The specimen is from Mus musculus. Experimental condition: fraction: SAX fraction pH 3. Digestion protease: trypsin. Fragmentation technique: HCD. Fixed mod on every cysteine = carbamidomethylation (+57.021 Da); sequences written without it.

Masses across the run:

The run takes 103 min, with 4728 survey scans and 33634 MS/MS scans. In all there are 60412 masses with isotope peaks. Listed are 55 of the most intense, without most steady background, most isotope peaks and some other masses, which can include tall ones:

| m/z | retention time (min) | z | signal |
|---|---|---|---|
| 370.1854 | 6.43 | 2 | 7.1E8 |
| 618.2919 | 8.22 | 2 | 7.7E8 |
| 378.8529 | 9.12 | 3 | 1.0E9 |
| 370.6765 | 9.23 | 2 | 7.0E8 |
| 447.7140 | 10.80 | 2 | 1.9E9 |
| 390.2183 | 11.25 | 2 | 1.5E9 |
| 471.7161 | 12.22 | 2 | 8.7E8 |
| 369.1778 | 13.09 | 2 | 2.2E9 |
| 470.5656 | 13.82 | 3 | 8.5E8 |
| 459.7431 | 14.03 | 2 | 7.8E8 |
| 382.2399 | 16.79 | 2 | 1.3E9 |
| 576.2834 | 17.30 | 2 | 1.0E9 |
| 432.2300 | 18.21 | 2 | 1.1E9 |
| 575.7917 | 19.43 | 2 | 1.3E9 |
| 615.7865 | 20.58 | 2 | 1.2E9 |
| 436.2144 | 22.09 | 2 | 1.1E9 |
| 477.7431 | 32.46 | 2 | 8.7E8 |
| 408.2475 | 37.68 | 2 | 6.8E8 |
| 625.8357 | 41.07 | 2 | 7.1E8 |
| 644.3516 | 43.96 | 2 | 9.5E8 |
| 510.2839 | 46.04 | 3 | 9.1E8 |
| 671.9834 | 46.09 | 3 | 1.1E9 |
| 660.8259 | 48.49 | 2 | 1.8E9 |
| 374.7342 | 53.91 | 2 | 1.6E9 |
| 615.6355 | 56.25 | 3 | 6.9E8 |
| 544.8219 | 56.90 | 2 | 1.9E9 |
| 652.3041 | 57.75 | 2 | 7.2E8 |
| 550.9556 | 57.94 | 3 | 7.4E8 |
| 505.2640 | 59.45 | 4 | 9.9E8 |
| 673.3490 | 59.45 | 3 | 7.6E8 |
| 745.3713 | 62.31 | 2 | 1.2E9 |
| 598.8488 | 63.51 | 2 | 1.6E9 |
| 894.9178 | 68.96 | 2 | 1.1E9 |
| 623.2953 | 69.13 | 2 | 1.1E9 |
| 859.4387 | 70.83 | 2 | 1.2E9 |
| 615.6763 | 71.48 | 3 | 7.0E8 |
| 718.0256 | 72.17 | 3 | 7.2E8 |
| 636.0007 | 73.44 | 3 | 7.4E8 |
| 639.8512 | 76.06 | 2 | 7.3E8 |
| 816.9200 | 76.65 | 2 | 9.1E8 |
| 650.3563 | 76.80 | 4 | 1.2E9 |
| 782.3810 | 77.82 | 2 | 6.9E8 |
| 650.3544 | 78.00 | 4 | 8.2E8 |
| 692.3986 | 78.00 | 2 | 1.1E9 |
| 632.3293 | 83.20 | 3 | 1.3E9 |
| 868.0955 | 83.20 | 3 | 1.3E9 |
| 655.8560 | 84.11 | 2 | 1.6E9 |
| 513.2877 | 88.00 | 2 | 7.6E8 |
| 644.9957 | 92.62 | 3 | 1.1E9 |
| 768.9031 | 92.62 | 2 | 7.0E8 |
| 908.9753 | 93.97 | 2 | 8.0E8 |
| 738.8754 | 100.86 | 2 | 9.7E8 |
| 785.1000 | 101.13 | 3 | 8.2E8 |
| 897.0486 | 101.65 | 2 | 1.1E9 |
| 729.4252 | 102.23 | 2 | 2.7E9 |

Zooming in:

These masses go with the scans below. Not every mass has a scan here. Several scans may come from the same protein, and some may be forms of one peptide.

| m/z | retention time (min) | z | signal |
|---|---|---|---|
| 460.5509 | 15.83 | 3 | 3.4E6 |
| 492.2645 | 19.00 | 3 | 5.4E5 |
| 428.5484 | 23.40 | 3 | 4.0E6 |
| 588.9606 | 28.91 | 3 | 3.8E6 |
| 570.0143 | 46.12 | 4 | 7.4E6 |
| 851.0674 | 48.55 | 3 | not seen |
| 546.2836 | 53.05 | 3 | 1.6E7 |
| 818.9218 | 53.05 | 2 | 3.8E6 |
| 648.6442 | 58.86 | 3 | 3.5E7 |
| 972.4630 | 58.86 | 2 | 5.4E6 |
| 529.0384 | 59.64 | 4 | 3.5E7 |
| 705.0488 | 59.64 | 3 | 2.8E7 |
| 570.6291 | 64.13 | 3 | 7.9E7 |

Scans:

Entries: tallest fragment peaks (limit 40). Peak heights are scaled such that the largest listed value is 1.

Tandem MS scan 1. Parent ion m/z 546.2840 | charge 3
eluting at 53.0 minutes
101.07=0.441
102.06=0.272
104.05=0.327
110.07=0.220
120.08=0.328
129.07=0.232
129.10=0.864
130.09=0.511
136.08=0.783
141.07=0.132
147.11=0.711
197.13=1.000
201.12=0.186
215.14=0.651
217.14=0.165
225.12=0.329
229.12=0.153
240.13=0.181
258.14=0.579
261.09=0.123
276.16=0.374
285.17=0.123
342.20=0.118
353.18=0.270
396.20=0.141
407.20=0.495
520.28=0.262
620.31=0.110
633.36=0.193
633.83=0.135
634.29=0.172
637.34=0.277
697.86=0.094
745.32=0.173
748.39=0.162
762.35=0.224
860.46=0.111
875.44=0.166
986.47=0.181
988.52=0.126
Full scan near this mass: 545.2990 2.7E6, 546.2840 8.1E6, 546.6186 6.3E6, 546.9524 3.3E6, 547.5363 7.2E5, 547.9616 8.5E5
Proposed peptide: ELQQRYADLLMEK [firm]
Protein: Cell division cycle 5-like protein (Cdc5l, Q6A068)
Peaks accounted for:
101.07=0.441 (Imm-Q)
102.06=0.272 (a1)
104.05=0.327 (Imm-M)
110.07=0.220 (?)
120.08=0.328 (?)
129.07=0.232 (?)
129.10=0.864 (y1-H2O)
130.09=0.511 (y1-NH3)
136.08=0.783 (Imm-Y)
141.07=0.132 (?)
147.11=0.711 (y1)
197.13=1.000 (?)
201.12=0.186 (int DL-CO)
215.14=0.651 (a2)
217.14=0.165 (?)
225.12=0.329 (b2-H2O)
229.12=0.153 (int DL)
240.13=0.181 (?)
258.14=0.579 (y2-H2O)
261.09=0.123 (int ME)
276.16=0.374 (y2)
285.17=0.123 (int QR)
342.20=0.118 (int DLL)
353.18=0.270 (b3-H2O)
396.20=0.141 (?)
407.20=0.495 (y3)
520.28=0.262 (y4)
620.31=0.110 (?)
633.36=0.193 (y5)
633.83=0.135 (y10(2+))
634.29=0.172 (?)
637.34=0.277 (b5-H2O)
697.86=0.094 (y11(2+))
745.32=0.173 (?)
748.39=0.162 (y6)
762.35=0.224 (?)
860.46=0.111 (?)
875.44=0.166 (?)
986.47=0.181 (b8-H2O)
988.52=0.126 (?)

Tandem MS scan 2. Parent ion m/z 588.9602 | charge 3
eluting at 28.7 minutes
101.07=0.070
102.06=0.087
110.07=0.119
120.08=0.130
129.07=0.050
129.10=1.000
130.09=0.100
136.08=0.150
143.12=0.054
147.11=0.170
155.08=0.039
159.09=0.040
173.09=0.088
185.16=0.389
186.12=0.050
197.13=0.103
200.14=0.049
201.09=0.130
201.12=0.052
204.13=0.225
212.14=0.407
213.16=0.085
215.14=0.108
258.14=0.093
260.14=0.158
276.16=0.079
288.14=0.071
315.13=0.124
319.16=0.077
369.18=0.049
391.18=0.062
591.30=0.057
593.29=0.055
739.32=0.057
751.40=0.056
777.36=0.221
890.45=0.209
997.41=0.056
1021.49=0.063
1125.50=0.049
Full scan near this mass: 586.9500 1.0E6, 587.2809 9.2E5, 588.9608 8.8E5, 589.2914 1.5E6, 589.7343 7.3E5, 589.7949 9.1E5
Proposed peptide: LVAENLKEEYQEDGK [firm]
Protein: Anoctamin-10 (Ano10, Q8BH79)
Peaks accounted for:
101.07=0.070 (Imm-Q)
102.06=0.087 (Imm-E)
110.07=0.119 (?)
120.08=0.130 (?)
129.07=0.050 (?)
129.10=1.000 (y1-H2O)
130.09=0.100 (y1-NH3)
136.08=0.150 (Imm-Y)
143.12=0.054 (?)
147.11=0.170 (y1)
155.08=0.039 (?)
159.09=0.040 (?)
173.09=0.088 (?)
185.16=0.389 (a2)
186.12=0.050 (y2-H2O)
197.13=0.103 (?)
200.14=0.049 (?)
201.09=0.130 (?)
201.12=0.052 (?)
204.13=0.225 (y2)
212.14=0.407 (?)
213.16=0.085 (b2)
215.14=0.108 (?)
258.14=0.093 (?)
260.14=0.158 (?)
276.16=0.079 (?)
288.14=0.071 (?)
315.13=0.124 (int AEN)
319.16=0.077 (y3)
369.18=0.049 (?)
391.18=0.062 (?)
591.30=0.057 (?)
593.29=0.055 (?)
739.32=0.057 (y6)
751.40=0.056 (?)
777.36=0.221 (?)
890.45=0.209 (?)
997.41=0.056 (y8)
1021.49=0.063 (?)
1125.50=0.049 (y9)

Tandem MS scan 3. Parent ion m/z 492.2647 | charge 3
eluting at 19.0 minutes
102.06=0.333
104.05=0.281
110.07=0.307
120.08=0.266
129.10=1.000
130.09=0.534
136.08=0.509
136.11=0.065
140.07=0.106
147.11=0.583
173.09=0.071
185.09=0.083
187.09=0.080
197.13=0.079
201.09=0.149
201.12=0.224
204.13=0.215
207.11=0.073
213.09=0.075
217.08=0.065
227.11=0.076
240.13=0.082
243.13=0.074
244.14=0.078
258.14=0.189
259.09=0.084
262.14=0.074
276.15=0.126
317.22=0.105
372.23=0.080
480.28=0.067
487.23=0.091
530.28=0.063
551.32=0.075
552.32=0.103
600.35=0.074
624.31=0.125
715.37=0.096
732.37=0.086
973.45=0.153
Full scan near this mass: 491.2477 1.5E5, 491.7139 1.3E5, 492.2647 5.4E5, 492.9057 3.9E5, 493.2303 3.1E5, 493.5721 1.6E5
Proposed peptide: SRKVEDEELLEK [firm]
Protein: Bromodomain and PHD finger-containing protein 3 (Brpf3, B2KF05)
Peaks accounted for:
102.06=0.333 (Imm-E)
104.05=0.281 (?)
110.07=0.307 (?)
120.08=0.266 (?)
129.10=1.000 (y1-H2O)
130.09=0.534 (y1-NH3)
136.08=0.509 (?)
136.11=0.065 (?)
140.07=0.106 (?)
147.11=0.583 (y1)
173.09=0.071 (?)
185.09=0.083 (?)
187.09=0.080 (?)
197.13=0.079 (?)
201.09=0.149 (?)
201.12=0.224 (?)
204.13=0.215 (?)
207.11=0.073 (?)
213.09=0.075 (?)
217.08=0.065 (?)
227.11=0.076 (b2-NH3)
240.13=0.082 (?)
243.13=0.074 (?)
244.14=0.078 (b2)
258.14=0.189 (y2-H2O)
259.09=0.084 (?)
262.14=0.074 (?)
276.15=0.126 (y2)
317.22=0.105 (?)
372.23=0.080 (b3)
480.28=0.067 (?)
487.23=0.091 (b8(2+))
530.28=0.063 (?)
551.32=0.075 (?)
552.32=0.103 (?)
600.35=0.074 (b5)
624.31=0.125 (?)
715.37=0.096 (b6)
732.37=0.086 (?)
973.45=0.153 (b8)

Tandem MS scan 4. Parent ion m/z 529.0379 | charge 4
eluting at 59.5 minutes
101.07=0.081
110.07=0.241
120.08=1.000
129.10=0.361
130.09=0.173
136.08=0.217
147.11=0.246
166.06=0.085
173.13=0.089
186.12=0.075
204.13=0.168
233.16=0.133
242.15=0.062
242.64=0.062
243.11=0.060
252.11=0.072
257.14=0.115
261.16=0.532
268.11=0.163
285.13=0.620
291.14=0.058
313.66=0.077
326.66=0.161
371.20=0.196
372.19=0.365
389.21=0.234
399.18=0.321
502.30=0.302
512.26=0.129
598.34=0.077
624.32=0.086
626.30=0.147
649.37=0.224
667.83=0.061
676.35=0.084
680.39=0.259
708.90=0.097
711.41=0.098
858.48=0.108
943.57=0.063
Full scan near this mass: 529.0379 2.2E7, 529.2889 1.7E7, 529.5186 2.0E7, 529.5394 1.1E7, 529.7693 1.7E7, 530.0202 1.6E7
Proposed peptide: FHNLNAGPSRTVGLFLQGGK [firm]
Protein: Glycerol-3-phosphate dehydrogenase, mitochondrial (Gpd2, Q64521)
Peaks accounted for:
101.07=0.081 (Imm-Q)
110.07=0.241 (Imm-H)
120.08=1.000 (Imm-F)
129.10=0.361 (y1-H2O)
130.09=0.173 (y1-NH3)
136.08=0.217 (?)
147.11=0.246 (y1)
166.06=0.085 (?)
173.13=0.089 (?)
186.12=0.075 (y2-H2O)
204.13=0.168 (y2)
233.16=0.133 (?)
242.15=0.062 (int LQ)
242.64=0.062 (?)
243.11=0.060 (int NAG)
252.11=0.072 (int HN)
257.14=0.115 (a2)
261.16=0.532 (y3)
268.11=0.163 (?)
285.13=0.620 (b2)
291.14=0.058 (?)
313.66=0.077 (b5(2+))
326.66=0.161 (?)
371.20=0.196 (y4-H2O)
372.19=0.365 (y4-NH3)
389.21=0.234 (y4)
399.18=0.321 (b3)
502.30=0.302 (y5)
512.26=0.129 (b4)
598.34=0.077 (?)
624.32=0.086 (?)
626.30=0.147 (b5)
649.37=0.224 (y6)
667.83=0.061 (b13-NH3(2+))
676.35=0.084 (b13(2+))
680.39=0.259 (y13(2+))
708.90=0.097 (y14(2+))
711.41=0.098 (?)
858.48=0.108 (?)
943.57=0.063 (?)

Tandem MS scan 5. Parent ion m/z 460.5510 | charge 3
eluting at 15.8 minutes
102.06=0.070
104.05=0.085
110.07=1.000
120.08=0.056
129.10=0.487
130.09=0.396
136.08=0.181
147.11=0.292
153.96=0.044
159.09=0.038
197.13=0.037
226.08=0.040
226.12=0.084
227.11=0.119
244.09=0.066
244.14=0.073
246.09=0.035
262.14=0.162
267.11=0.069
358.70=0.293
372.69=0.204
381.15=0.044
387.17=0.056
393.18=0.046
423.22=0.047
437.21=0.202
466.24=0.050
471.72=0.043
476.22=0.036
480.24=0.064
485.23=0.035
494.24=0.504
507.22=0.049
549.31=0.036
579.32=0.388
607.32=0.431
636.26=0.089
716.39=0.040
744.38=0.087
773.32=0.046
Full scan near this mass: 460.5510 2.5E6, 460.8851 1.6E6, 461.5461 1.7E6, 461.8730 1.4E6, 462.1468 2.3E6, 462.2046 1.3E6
Proposed peptide: SRYSLHENMDK [firm]
Protein: Monoacylglycerol lipase ABHD6 (Abhd6, Q8R2Y0)
Peaks accounted for:
102.06=0.070 (Imm-E)
104.05=0.085 (Imm-M)
110.07=1.000 (Imm-H)
120.08=0.056 (?)
129.10=0.487 (y1-H2O)
130.09=0.396 (y1-NH3)
136.08=0.181 (Imm-Y)
147.11=0.292 (y1)
153.96=0.044 (?)
159.09=0.038 (?)
197.13=0.037 (?)
226.08=0.040 (int EN-H2O)
226.12=0.084 (?)
227.11=0.119 (b2-NH3)
244.09=0.066 (int EN)
244.14=0.073 (b2)
246.09=0.035 (int NM)
262.14=0.162 (y2)
267.11=0.069 (int HE)
358.70=0.293 (?)
372.69=0.204 (b6(2+))
381.15=0.044 (int HEN)
387.17=0.056 (y6(2+))
393.18=0.046 (y3)
423.22=0.047 (?)
437.21=0.202 (b7(2+))
466.24=0.050 (a4)
471.72=0.043 (?)
476.22=0.036 (b4-H2O)
480.24=0.064 (?)
485.23=0.035 (b8-H2O(2+))
494.24=0.504 (b4)
507.22=0.049 (y4)
549.31=0.036 (?)
579.32=0.388 (a5)
607.32=0.431 (b5)
636.26=0.089 (y5)
716.39=0.040 (a6)
744.38=0.087 (b6)
773.32=0.046 (y6)

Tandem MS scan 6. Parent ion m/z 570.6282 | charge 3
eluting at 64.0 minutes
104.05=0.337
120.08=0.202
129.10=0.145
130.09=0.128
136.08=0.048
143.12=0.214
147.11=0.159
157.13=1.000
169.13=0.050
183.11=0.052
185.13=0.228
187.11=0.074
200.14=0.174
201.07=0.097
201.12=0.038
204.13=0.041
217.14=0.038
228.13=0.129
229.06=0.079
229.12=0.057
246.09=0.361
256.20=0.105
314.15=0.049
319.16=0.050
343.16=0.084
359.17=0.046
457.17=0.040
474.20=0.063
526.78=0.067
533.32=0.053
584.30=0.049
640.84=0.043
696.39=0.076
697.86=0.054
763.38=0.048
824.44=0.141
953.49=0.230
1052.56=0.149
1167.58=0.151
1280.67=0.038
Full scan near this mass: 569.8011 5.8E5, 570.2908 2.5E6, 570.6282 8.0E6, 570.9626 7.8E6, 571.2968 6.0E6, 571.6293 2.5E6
Proposed peptide: AIMNLDVEQYRMVK [firm]
Protein: Glycerol-3-phosphate dehydrogenase, mitochondrial (Gpd2, Q64521)
Peaks accounted for:
104.05=0.337 (Imm-M)
120.08=0.202 (?)
129.10=0.145 (y1-H2O)
130.09=0.128 (y1-NH3)
136.08=0.048 (Imm-Y)
143.12=0.214 (?)
147.11=0.159 (y1)
157.13=1.000 (a2)
169.13=0.050 (?)
183.11=0.052 (?)
185.13=0.228 (b2)
187.11=0.074 (?)
200.14=0.174 (int NL-CO)
201.07=0.097 (?)
201.12=0.038 (int LD-CO)
204.13=0.041 (?)
217.14=0.038 (?)
228.13=0.129 (int NL)
229.06=0.079 (?)
229.12=0.057 (int LD)
246.09=0.361 (int MN)
256.20=0.105 (?)
314.15=0.049 (?)
319.16=0.050 (?)
343.16=0.084 (int NLD)
359.17=0.046 (int IMN)
457.17=0.040 (?)
474.20=0.063 (int MNLD)
526.78=0.067 (y8(2+))
533.32=0.053 (y4)
584.30=0.049 (y9(2+))
640.84=0.043 (y10(2+))
696.39=0.076 (y5)
697.86=0.054 (y11(2+))
763.38=0.048 (y12(2+))
824.44=0.141 (y6)
953.49=0.230 (y7)
1052.56=0.149 (y8)
1167.58=0.151 (y9)
1280.67=0.038 (y10)

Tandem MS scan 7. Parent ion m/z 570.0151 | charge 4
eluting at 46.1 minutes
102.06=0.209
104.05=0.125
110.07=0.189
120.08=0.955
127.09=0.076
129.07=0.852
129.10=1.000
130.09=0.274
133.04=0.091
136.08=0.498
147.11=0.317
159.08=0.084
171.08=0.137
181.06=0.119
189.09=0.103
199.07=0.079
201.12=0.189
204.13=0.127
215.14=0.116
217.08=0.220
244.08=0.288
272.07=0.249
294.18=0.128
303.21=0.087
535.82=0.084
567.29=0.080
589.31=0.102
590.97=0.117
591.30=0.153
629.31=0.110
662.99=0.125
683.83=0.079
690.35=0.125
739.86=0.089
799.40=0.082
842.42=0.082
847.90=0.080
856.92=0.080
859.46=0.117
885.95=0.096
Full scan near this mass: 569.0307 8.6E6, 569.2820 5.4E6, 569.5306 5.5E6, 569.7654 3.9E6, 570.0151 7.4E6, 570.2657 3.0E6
Proposed peptide: ECTDAAMRAFTYGTRHNFK isolated at M+1 [good]
Protein: Anoctamin-10 (Ano10, Q8BH79)
Peaks accounted for:
102.06=0.209 (a1)
104.05=0.125 (Imm-M)
110.07=0.189 (Imm-H)
120.08=0.955 (Imm-F)
127.09=0.076 (?)
129.07=0.852 (?)
129.10=1.000 (y1-H2O)
130.09=0.274 (y1-NH3)
133.04=0.091 (Imm-C(cam))
136.08=0.498 (Imm-Y)
147.11=0.317 (y1)
159.08=0.084 (int GT)
171.08=0.137 (?)
181.06=0.119 (?)
189.09=0.103 (int TD-CO)
199.07=0.079 (int TD-H2O)
201.12=0.189 (?)
204.13=0.127 (?)
215.14=0.116 (?)
217.08=0.220 (int TD)
244.08=0.288 (?)
272.07=0.249 (b2-H2O)
294.18=0.128 (y2)
303.21=0.087 (?)
535.82=0.084 (?)
567.29=0.080 (y14(3+))
589.31=0.102 (?)
590.97=0.117 (y15(3+))
591.30=0.153 (y15(3+) M+1)
629.31=0.110 (y16(3+))
662.99=0.125 (y17(3+))
683.83=0.079 (?)
690.35=0.125 (?)
739.86=0.089 (?)
799.40=0.082 (?)
842.42=0.082 (y7-NH3)
847.90=0.080 (?)
856.92=0.080 (?)
859.46=0.117 (y7)
885.95=0.096 (y15(2+))

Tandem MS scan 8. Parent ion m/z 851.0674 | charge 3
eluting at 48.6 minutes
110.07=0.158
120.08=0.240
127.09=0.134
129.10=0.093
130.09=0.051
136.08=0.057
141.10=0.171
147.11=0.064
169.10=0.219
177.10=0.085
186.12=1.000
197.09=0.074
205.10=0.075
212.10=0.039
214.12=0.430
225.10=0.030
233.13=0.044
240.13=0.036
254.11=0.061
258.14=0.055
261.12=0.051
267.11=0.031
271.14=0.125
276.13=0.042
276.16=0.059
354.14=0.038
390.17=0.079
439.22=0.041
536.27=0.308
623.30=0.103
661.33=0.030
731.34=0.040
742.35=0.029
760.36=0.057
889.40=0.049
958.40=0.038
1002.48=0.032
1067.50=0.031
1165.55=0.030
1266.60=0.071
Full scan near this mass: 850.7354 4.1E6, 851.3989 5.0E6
Proposed peptide: NVGFATNDSEHITYLEHSPYEK [good]
Protein: Cell division cycle 5-like protein (Cdc5l, Q6A068) (or a close relative)
Peaks accounted for:
110.07=0.158 (Imm-H)
120.08=0.240 (Imm-F)
127.09=0.134 (?)
129.10=0.093 (y1-H2O)
130.09=0.051 (y1-NH3)
136.08=0.057 (Imm-Y)
141.10=0.171 (?)
147.11=0.064 (y1)
169.10=0.219 (?)
177.10=0.085 (int GF-CO)
186.12=1.000 (a2)
197.09=0.074 (b2-NH3)
205.10=0.075 (int GF)
212.10=0.039 (?)
214.12=0.430 (b2)
225.10=0.030 (int HS)
233.13=0.044 (int PY-CO)
240.13=0.036 (?)
254.11=0.061 (b3-NH3)
258.14=0.055 (y2-H2O)
261.12=0.051 (int PY)
267.11=0.031 (int EH)
271.14=0.125 (b3)
276.13=0.042 (int GFA)
276.16=0.059 (y2)
354.14=0.038 (int SEH)
390.17=0.079 (int PYE)
439.22=0.041 (y3)
536.27=0.308 (y4)
623.30=0.103 (y5)
661.33=0.030 (?)
731.34=0.040 (?)
742.35=0.029 (y6-H2O)
760.36=0.057 (y6)
889.40=0.049 (y7)
958.40=0.038 (?)
1002.48=0.032 (y8)
1067.50=0.031 (y18(2+))
1165.55=0.030 (y9)
1266.60=0.071 (y10)

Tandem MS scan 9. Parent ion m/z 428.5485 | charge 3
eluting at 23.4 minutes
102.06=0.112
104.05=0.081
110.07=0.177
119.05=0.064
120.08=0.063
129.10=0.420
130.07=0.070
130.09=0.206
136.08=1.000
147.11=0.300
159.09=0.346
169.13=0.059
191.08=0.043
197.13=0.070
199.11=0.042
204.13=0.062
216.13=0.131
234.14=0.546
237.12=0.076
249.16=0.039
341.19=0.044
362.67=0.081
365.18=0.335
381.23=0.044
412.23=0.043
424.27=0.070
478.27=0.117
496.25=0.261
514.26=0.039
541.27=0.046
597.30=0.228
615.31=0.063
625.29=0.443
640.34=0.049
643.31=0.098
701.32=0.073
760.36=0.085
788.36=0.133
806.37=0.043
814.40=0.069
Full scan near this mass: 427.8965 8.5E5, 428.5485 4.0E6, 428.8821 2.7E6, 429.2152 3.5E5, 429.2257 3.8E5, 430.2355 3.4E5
Proposed peptide: ELRDEYIMSK [firm]
Protein: Serine/threonine-protein kinase Chk2 (Chek2, Q9Z265)
Peaks accounted for:
102.06=0.112 (a1)
104.05=0.081 (Imm-M)
110.07=0.177 (?)
119.05=0.064 (?)
120.08=0.063 (?)
129.10=0.420 (y1-H2O)
130.07=0.070 (?)
130.09=0.206 (y1-NH3)
136.08=1.000 (Imm-Y)
147.11=0.300 (y1)
159.09=0.346 (?)
169.13=0.059 (?)
191.08=0.043 (?)
197.13=0.070 (?)
199.11=0.042 (?)
204.13=0.062 (?)
216.13=0.131 (y2-H2O)
234.14=0.546 (y2)
237.12=0.076 (?)
249.16=0.039 (?)
341.19=0.044 (?)
362.67=0.081 (?)
365.18=0.335 (y3)
381.23=0.044 (b3-H2O)
412.23=0.043 (?)
424.27=0.070 (?)
478.27=0.117 (y4)
496.25=0.261 (b4-H2O)
514.26=0.039 (b4)
541.27=0.046 (?)
597.30=0.228 (?)
615.31=0.063 (a5)
625.29=0.443 (b5-H2O)
640.34=0.049 (?)
643.31=0.098 (b5)
701.32=0.073 (?)
760.36=0.085 (?)
788.36=0.133 (b6-H2O)
806.37=0.043 (b6)
814.40=0.069 (?)

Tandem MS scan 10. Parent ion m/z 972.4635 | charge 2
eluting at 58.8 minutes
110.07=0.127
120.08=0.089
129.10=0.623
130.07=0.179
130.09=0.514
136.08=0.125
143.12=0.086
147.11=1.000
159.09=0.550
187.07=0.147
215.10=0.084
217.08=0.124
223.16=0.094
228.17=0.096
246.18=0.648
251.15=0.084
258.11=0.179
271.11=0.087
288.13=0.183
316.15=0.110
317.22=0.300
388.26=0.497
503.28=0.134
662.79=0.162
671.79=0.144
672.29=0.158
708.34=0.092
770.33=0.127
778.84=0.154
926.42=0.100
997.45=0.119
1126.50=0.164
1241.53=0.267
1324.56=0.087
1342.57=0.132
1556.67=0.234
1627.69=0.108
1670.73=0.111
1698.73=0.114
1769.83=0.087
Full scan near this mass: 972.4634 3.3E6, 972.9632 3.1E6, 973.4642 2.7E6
Proposed peptide: WTTYRSMAEDTVDAAVK [firm]
Protein: Glycerol-3-phosphate dehydrogenase, mitochondrial (Gpd2, Q64521)
Peaks accounted for:
110.07=0.127 (?)
120.08=0.089 (?)
129.10=0.623 (y1-H2O)
130.07=0.179 (?)
130.09=0.514 (y1-NH3)
136.08=0.125 (Imm-Y)
143.12=0.086 (?)
147.11=1.000 (y1)
159.09=0.550 (Imm-W)
187.07=0.147 (int DA)
215.10=0.084 (int VD)
217.08=0.124 (int DT)
223.16=0.094 (?)
228.17=0.096 (y2-H2O)
246.18=0.648 (y2)
251.15=0.084 (?)
258.11=0.179 (int DAA)
271.11=0.087 (?)
288.13=0.183 (b2)
316.15=0.110 (int DTV)
317.22=0.300 (y3)
388.26=0.497 (y4)
503.28=0.134 (y5)
662.79=0.162 (b11-H2O(2+))
671.79=0.144 (b11(2+))
672.29=0.158 (b11(2+) M+1)
708.34=0.092 (b5)
770.33=0.127 (b13-NH3(2+))
778.84=0.154 (b13(2+))
926.42=0.100 (b7)
997.45=0.119 (b8)
1126.50=0.164 (b9)
1241.53=0.267 (b10)
1324.56=0.087 (b11-H2O)
1342.57=0.132 (b11)
1556.67=0.234 (b13)
1627.69=0.108 (?)
1670.73=0.111 (?)
1698.73=0.114 (b15)
1769.83=0.087 (?)

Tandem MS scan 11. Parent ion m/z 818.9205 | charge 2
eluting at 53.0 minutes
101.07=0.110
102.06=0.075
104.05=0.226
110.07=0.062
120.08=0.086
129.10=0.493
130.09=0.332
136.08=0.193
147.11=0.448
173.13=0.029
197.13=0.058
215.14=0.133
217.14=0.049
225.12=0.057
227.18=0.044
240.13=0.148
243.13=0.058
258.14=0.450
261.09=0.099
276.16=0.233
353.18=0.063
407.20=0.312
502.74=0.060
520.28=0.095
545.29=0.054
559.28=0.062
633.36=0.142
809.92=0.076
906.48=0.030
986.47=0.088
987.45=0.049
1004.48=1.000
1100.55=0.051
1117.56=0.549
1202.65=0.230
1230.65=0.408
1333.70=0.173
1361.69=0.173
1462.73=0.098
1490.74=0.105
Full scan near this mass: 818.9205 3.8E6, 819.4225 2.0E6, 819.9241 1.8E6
Same neutral mass as scan 1, at another charge and at about the same time. The peaks in common include that scan's y1, y2, y3, y4 and y5.
Proposed peptide: ELQQRYADLLMEK [firm]
Protein: Cell division cycle 5-like protein (Cdc5l, Q6A068)
Peaks accounted for:
101.07=0.110 (Imm-Q)
102.06=0.075 (a1)
104.05=0.226 (Imm-M)
110.07=0.062 (?)
120.08=0.086 (?)
129.10=0.493 (y1-H2O)
130.09=0.332 (y1-NH3)
136.08=0.193 (Imm-Y)
147.11=0.448 (y1)
173.13=0.029 (?)
197.13=0.058 (?)
215.14=0.133 (a2)
217.14=0.049 (?)
225.12=0.057 (b2-H2O)
227.18=0.044 (int LL)
240.13=0.148 (?)
243.13=0.058 (b2)
258.14=0.450 (y2-H2O)
261.09=0.099 (int ME)
276.16=0.233 (y2)
353.18=0.063 (b3-H2O)
407.20=0.312 (y3)
502.74=0.060 (b8(2+))
520.28=0.095 (y4)
545.29=0.054 (?)
559.28=0.062 (b9(2+))
633.36=0.142 (y5)
809.92=0.076 (p-H2O(2+))
906.48=0.030 (?)
986.47=0.088 (b8-H2O)
987.45=0.049 (b8-NH3)
1004.48=1.000 (b8)
1100.55=0.051 (?)
1117.56=0.549 (b9)
1202.65=0.230 (a10)
1230.65=0.408 (b10)
1333.70=0.173 (a11)
1361.69=0.173 (b11)
1462.73=0.098 (a12)
1490.74=0.105 (b12)

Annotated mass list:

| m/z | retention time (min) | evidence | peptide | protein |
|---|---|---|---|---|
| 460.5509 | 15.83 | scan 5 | SRYSLHENMDK | Abhd6 |
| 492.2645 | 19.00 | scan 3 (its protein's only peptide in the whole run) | SRKVEDEELLEK | Brpf3 (rests on one peptide) |
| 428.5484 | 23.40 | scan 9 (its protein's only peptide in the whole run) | ELRDEYIMSK | Chek2 (rests on one peptide) |
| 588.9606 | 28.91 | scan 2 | LVAENLKEEYQEDGK | Ano10 |
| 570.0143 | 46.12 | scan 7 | ECTDAAMRAFTYGTRHNFK isolated at M+1 | Ano10 |
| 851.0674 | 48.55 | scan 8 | NVGFATNDSEHITYLEHSPYEK | Cdc5l (or a close relative) |
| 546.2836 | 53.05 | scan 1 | ELQQRYADLLMEK | Cdc5l |
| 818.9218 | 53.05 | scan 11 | ELQQRYADLLMEK | Cdc5l |
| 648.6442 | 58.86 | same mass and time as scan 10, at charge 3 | WTTYRSMAEDTVDAAVK | Gpd2 |
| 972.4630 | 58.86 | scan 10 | WTTYRSMAEDTVDAAVK | Gpd2 |
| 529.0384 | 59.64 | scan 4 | FHNLNAGPSRTVGLFLQGGK | Gpd2 |
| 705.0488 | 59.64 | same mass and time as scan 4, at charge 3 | FHNLNAGPSRTVGLFLQGGK | Gpd2 |
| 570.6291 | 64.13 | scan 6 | AIMNLDVEQYRMVK | Gpd2 |

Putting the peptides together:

- Scans 1, 8 and 11: 2 peptides of Cell division cycle 5-like protein (Cdc5l, Q6A068). These scans cover residues 602-623 and 783-795 of its 802 residues. 1 of the peptides could also come from a close relative.
- Scans 2 and 7: 2 peptides of Anoctamin-10 (Ano10, Q8BH79). These scans cover residues 91-109 and 642-656 of its 659 residues.
- Scans 4, 6 and 10: 3 peptides of Glycerol-3-phosphate dehydrogenase, mitochondrial (Gpd2, Q64521). These scans cover residues 125-138 and 437-473 of its 727 residues.